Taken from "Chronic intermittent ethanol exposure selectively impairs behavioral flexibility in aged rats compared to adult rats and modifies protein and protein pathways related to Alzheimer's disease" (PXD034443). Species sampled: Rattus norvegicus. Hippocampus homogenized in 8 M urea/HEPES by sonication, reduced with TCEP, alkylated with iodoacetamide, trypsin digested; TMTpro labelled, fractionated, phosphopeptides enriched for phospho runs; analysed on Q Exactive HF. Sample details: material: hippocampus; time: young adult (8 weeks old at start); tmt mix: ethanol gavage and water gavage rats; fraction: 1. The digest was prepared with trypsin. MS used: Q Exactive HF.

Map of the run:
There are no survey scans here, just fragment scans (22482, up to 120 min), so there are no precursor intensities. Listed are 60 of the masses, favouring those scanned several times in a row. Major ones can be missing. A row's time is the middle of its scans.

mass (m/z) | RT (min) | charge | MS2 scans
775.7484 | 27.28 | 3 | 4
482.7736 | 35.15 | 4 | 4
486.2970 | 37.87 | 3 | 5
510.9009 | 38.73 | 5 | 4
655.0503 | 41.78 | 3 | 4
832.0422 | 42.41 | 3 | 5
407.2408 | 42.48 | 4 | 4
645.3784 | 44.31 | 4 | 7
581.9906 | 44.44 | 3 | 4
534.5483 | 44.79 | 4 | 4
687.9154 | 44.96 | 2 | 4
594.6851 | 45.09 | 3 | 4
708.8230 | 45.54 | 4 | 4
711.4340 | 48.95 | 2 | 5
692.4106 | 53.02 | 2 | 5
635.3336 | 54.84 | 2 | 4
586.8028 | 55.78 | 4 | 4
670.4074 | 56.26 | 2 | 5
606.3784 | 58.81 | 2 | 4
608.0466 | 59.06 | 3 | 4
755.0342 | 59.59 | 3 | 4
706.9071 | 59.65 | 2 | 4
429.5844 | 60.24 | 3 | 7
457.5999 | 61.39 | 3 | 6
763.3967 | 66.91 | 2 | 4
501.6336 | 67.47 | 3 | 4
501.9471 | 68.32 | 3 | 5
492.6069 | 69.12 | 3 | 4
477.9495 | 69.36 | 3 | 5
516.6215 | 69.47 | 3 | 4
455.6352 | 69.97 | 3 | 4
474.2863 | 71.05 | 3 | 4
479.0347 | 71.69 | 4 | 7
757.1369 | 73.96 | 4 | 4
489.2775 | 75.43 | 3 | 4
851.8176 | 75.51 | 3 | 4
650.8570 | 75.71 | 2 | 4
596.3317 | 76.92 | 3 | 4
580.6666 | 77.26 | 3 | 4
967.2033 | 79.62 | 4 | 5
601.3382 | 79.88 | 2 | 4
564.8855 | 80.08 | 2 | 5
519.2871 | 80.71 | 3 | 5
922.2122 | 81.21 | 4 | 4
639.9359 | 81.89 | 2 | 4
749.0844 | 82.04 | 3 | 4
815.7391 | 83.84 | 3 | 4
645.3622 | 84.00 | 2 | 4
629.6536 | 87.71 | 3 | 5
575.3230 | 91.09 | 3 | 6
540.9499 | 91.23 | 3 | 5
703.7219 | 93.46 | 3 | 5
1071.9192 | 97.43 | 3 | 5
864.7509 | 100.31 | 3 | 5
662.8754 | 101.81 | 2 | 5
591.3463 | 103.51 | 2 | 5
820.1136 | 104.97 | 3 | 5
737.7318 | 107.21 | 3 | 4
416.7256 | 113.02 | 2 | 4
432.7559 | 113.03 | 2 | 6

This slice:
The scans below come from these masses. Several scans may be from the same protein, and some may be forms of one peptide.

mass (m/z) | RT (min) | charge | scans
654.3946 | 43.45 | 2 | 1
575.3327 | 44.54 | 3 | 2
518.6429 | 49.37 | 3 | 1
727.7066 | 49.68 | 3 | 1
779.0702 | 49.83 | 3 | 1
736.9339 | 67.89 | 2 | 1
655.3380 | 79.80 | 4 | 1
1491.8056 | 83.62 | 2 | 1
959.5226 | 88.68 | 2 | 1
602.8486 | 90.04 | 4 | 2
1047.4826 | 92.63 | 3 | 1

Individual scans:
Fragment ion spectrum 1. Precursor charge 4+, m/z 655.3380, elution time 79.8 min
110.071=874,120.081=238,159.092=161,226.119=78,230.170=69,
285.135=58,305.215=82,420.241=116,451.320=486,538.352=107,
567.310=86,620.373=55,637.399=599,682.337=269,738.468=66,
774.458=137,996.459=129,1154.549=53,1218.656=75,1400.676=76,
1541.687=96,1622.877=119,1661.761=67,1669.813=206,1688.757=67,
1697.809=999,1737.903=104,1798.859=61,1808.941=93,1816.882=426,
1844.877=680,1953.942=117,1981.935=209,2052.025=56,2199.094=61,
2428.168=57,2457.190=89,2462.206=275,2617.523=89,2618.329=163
Rank 1: [TMTpro]-DFDQADTFRPAEFHWK[TMTpro] - 99%
From: Calsyntenin-2 (Clstn2, Q8VDA1)
Labelled peaks: 451.320 y1; 637.399 y2; 774.458 y3; 1218.656 y7; 1622.877 y10; 1737.903 y11; 1808.941 y12; 2052.025 y14; 2199.094 y15; 420.241 b1; 567.310 b2; 682.337 b3; 996.459 b6; 1400.676 b9; 1697.809 b12; 1844.877 b13; 1981.935 b14; 620.373 y2-NH3; 1669.813 a12; 1816.882 a13; 1953.942 a14; 2618.329 p; 285.135 internal-FH; 110.071 immonium H; 120.081 immonium F; 159.092 immonium W; 305.215 intact tag

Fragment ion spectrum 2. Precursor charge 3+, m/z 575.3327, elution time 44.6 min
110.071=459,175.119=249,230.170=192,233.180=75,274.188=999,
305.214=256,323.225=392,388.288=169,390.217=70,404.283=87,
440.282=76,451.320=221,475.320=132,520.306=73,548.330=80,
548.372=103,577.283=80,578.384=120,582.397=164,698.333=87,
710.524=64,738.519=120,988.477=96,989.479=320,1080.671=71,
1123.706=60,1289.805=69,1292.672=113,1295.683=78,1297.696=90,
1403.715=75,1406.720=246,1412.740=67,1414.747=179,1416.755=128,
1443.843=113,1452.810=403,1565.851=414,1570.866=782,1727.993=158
Rank 1: [TMTpro]-K[TMTpro]PTVDADDVR - 60%
From: Transcription initiation factor TFIID subunit 9B (Taf9b, Q62880) (or a close relative), if the peptide is right
Labelled peaks: 175.119 y1; 274.188 y2; 305.214 intact tag

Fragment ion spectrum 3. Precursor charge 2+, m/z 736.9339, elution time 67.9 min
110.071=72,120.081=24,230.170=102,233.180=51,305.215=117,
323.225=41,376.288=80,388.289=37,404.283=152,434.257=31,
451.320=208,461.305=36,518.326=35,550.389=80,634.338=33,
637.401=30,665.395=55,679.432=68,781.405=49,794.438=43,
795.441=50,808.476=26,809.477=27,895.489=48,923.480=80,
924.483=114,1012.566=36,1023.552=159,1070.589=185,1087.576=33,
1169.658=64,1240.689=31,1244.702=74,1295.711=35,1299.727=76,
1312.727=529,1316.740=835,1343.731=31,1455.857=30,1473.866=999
Rank 1: [TMTpro]-VGGFEEVK[TMTpro] - 99%
From: Sodium/myo-inositol cotransporter (Slc5a3, A0A8I6GM79)
Labelled peaks: 451.320 y1; 550.389 y2; 679.432 y3; 808.476 y4; 1012.566 y6; 404.283 b1; 461.305 b2; 518.326 b3; 665.395 b4; 794.438 b5; 923.480 b6; 376.288 a1; 637.401 a4; 895.489 a6; 120.081 immonium F; 305.215 intact tag

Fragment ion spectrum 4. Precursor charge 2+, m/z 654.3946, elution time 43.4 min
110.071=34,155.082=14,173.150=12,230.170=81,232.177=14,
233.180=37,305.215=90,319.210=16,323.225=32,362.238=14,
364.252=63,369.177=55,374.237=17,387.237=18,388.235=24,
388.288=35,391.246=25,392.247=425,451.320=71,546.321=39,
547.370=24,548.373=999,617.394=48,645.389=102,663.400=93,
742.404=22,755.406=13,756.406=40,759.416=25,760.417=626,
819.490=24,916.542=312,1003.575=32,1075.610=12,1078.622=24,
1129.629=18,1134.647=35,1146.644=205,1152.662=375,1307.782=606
Rank 1: [TMTpro]-SPGVDPK[TMTpro] - 99%
From: Protein piccolo (Pclo, Q9JKS6)
Labelled peaks: 451.320 y1; 548.373 y2; 663.400 y3; 819.490 y5; 916.542 y6; 392.247 b1; 546.321 b3; 645.389 b4; 760.417 b5; 742.404 b5-H2O; 364.252 a1; 617.394 a4; 1307.782 p; 155.082 internal-PG; 369.177 internal-PGVD; 305.215 intact tag

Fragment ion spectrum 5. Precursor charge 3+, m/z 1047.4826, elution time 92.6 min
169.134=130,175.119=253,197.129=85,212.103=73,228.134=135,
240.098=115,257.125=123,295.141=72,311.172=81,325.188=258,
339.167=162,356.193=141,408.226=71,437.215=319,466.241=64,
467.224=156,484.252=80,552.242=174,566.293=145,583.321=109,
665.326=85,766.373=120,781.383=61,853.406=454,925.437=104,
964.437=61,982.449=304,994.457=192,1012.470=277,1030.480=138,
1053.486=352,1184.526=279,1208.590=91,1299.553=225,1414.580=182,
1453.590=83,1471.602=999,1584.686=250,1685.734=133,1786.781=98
Rank 1: QQVQVTDGSSPVQTTIGDDMAESTLDFDR - 99%
From: Protein piccolo (Pclo, Q9JKS6)
Labelled peaks: 175.119 y1; 437.215 y3; 552.242 y4; 665.326 y5; 766.373 y6; 853.406 y7; 982.449 y8; 1053.486 y9; 1184.526 y10; 1299.553 y11; 1414.580 y12; 1471.602 y13; 1584.686 y14; 1685.734 y15; 1786.781 y16; 257.125 b2; 356.193 b3; 484.252 b4; 583.321 b5; 1030.480 b10; 964.437 y8-H2O; 1453.590 y13-H2O; 240.098 b2-NH3; 339.167 b3-NH3; 466.241 b4-H2O; 467.224 b4-NH3; 566.293 b5-NH3; 781.383 b7-H2O; 925.437 b9-H2O; 1012.470 b10-H2O; 1208.590 b12-H2O; 169.134 internal-PV-CO; 197.129 internal-PV; 228.134 internal-QV; 325.188 internal-PVQ

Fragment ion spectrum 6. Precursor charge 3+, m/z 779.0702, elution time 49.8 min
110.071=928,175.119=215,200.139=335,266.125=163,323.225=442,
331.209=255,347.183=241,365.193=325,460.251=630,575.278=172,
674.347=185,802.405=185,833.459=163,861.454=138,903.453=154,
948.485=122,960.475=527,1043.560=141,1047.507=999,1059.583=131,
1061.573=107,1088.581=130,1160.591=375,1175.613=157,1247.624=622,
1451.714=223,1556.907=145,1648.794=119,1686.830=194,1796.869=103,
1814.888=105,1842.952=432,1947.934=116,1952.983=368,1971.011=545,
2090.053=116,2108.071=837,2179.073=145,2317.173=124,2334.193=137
Rank 1: [TMTpro]-NLHQSGFSLSGTQVDEGVR - 99%
From: Dihydropyrimidinase-related protein 3 (Dpysl3, Q62952)
Labelled peaks: 175.119 y1; 331.209 y3; 460.251 y4; 575.278 y5; 674.347 y6; 802.405 y7; 903.453 y8; 960.475 y9; 1047.507 y10; 1160.591 y11; 1247.624 y12; 1451.714 y14; 1088.581 b7; 1175.613 b8; 1648.794 y16-H2O; 266.125 internal-HQ; 110.071 immonium H

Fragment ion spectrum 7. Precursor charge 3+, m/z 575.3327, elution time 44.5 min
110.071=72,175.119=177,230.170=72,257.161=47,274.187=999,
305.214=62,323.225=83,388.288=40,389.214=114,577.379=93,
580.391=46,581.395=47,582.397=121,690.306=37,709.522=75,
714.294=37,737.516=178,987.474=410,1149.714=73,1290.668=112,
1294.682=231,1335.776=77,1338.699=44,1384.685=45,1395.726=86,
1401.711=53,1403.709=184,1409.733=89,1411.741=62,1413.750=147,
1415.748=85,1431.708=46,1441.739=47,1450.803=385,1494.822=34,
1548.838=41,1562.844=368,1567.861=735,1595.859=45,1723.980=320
Rank 1: [TMTpro]-K[TMTpro]PTVDADDVR - 99%
From: Transcription initiation factor TFIID subunit 9B (Taf9b, Q62880) (or a close relative)
Labelled peaks: 175.119 y1; 274.187 y2; 389.214 y3; 690.306 y6; 987.474 y9; 737.516 b1; 1149.714 b5; 1335.776 b7; 1450.803 b8; 257.161 y2-NH3; 709.522 a1; 1723.980 p; 305.214 intact tag

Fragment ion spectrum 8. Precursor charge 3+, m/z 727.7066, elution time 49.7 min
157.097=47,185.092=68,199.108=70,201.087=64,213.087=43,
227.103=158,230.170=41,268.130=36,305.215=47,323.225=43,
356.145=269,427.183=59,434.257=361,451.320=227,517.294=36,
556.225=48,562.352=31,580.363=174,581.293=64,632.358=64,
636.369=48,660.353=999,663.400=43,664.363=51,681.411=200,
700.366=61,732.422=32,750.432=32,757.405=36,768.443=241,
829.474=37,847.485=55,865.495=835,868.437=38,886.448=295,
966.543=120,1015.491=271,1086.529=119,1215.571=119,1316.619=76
Rank 1: [TMTpro]-EPEPEEAETPSTEK[TMTpro] - 99%
From: m7GpppX diphosphatase (Dcps, A0A8J8XPQ6)
Labelled peaks: 451.320 y1; 580.363 y2; 681.411 y3; 768.443 y4; 865.495 y5; 966.543 y6; 434.257 b1; 660.353 b3; 757.405 b4; 886.448 b5; 1015.491 b6; 1086.529 b7; 1215.571 b8; 1316.619 b9; 562.352 y2-H2O; 663.400 y3-H2O; 750.432 y4-H2O; 847.485 y5-H2O; 868.437 b5-H2O; 632.358 a3; 157.097 internal-PS-CO; 185.092 internal-PS; 199.108 internal-TP; 201.087 internal-EA; 227.103 internal-PE; 356.145 internal-EPE; 427.183 internal-PEEA; 556.225 internal-PEEAE; 305.215 intact tag

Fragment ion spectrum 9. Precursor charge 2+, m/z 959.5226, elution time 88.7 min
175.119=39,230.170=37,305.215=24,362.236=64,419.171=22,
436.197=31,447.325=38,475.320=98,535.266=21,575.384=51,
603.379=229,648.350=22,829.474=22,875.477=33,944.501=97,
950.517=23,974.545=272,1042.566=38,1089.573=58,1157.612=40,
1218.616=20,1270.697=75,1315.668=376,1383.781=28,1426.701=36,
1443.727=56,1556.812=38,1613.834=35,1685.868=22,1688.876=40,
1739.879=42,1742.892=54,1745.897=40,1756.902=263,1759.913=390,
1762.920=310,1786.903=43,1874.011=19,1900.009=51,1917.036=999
Rank 1: [TMTpro]-GLQPEDVNLLVTC[Carbamidomethyl]R - 99%
From: Sodium/myo-inositol cotransporter (Slc5a3, A0A8I6GM79)
Labelled peaks: 175.119 y1; 436.197 y3; 535.266 y4; 648.350 y5; 875.477 y7; 974.545 y8; 1089.573 y9; 1218.616 y10; 1315.668 y11; 1443.727 y12; 1556.812 y13; 362.236 b1; 475.320 b2; 603.379 b3; 829.474 b5; 944.501 b6; 1157.612 b8; 1270.697 b9; 1383.781 b10; 419.171 y3-NH3; 1426.701 y12-NH3; 447.325 a2; 575.384 a3; 950.517 p-H2O²⁺; 305.215 intact tag

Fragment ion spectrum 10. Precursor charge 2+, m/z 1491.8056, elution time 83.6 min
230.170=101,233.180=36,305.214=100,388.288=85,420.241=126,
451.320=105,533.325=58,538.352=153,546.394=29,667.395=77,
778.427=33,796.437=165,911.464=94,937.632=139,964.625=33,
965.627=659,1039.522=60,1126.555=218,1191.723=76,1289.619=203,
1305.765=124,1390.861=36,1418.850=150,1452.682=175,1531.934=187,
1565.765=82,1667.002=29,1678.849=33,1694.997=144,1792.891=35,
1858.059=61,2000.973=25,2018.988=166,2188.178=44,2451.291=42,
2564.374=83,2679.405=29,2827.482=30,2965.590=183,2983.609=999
Rank 1: no reliable match

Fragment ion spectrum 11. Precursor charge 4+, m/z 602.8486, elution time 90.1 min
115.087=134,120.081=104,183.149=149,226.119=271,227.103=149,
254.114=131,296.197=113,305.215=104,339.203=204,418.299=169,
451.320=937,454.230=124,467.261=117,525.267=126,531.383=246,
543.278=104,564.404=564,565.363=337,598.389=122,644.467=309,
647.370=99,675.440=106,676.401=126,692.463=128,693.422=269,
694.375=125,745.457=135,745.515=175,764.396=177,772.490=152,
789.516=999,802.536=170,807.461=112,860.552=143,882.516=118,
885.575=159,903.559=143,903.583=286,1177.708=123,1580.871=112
Rank 1: ISLPEPGLAQAPSSVTAPQIK[TMTpro] - 90%
From: Protein piccolo (Pclo, Q9JKS6)
Labelled peaks: 451.320 y1; 564.404 y2; 692.463 y3; 789.516 y4; 860.552 y5; 694.375 b7; 807.461 b8; 675.440 y3-NH3; 772.490 y4-NH3; 296.197 b3-H2O; 226.119 internal-PQ; 227.103 internal-PE; 339.203 internal-PQI; 467.261 internal-PGLAQ; 543.278 internal-PSSVTA; 305.215 intact tag

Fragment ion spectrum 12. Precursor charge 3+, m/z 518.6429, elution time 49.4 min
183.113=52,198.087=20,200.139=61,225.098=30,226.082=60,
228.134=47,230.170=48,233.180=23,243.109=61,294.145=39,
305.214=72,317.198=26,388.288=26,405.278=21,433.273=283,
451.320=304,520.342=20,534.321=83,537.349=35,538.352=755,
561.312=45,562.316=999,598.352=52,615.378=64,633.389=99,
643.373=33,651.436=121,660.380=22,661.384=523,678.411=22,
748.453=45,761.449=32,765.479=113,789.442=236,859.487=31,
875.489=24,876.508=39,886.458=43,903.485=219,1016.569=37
Rank 1: [TMTpro]-QEVQNLSK[TMTpro] - 99%
From: Dihydropyrimidinase-related protein 3 (Dpysl3, Q62952)
Labelled peaks: 451.320 y1; 538.352 y2; 651.436 y3; 765.479 y4; 433.273 b1; 562.316 b2; 661.384 b3; 789.442 b4; 903.485 b5; 1016.569 b6; 520.342 y2-H2O; 748.453 y4-NH3; 876.508 y5-NH3; 643.373 b3-H2O; 886.458 b5-NH3; 405.278 a1; 534.321 a2; 633.389 a3; 761.449 a4; 875.489 a5; 200.139 internal-VQ-CO; 228.134 internal-VQ; 243.109 internal-QN; 305.214 intact tag

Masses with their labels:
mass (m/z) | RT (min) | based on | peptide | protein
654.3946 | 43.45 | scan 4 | [TMTpro]-SPGVDPK[TMTpro] | Pclo
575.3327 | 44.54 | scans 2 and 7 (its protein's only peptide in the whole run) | [TMTpro]-K[TMTpro]PTVDADDVR | Taf9b (or a close relative) (rests on one peptide)
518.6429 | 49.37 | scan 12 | [TMTpro]-QEVQNLSK[TMTpro] | Dpysl3
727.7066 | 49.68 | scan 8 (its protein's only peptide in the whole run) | [TMTpro]-EPEPEEAETPSTEK[TMTpro] | Dcps (rests on one peptide)
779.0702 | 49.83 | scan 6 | [TMTpro]-NLHQSGFSLSGTQVDEGVR | Dpysl3
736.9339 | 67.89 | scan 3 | [TMTpro]-VGGFEEVK[TMTpro] | Slc5a3
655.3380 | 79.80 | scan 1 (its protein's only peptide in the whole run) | [TMTpro]-DFDQADTFRPAEFHWK[TMTpro] | Clstn2 (rests on one peptide)
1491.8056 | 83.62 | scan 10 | not assigned | -
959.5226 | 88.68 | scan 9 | [TMTpro]-GLQPEDVNLLVTC[Carbamidomethyl]R | Slc5a3
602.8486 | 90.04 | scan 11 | ISLPEPGLAQAPSSVTAPQIK[TMTpro] | Pclo
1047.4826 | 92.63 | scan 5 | QQVQVTDGSSPVQTTIGDDMAESTLDFDR | Pclo

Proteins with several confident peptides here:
- Scans 3 and 9: 2 peptides of Sodium/myo-inositol cotransporter (Slc5a3, A0A8I6GM79). These scans cover residues 207-214 and 597-610 of its 718 residues.
- Scans 4, 5 and 11: 3 peptides of Protein piccolo (Pclo, Q9JKS6). These scans cover residues 2019-2047, 2279-2299 and 4561-4567 of its 5085 residues.
- Scans 6 and 12: 2 peptides of Dihydropyrimidinase-related protein 3 (Dpysl3, Q62952). These scans cover residues 150-157 and 532-550 of its 570 residues.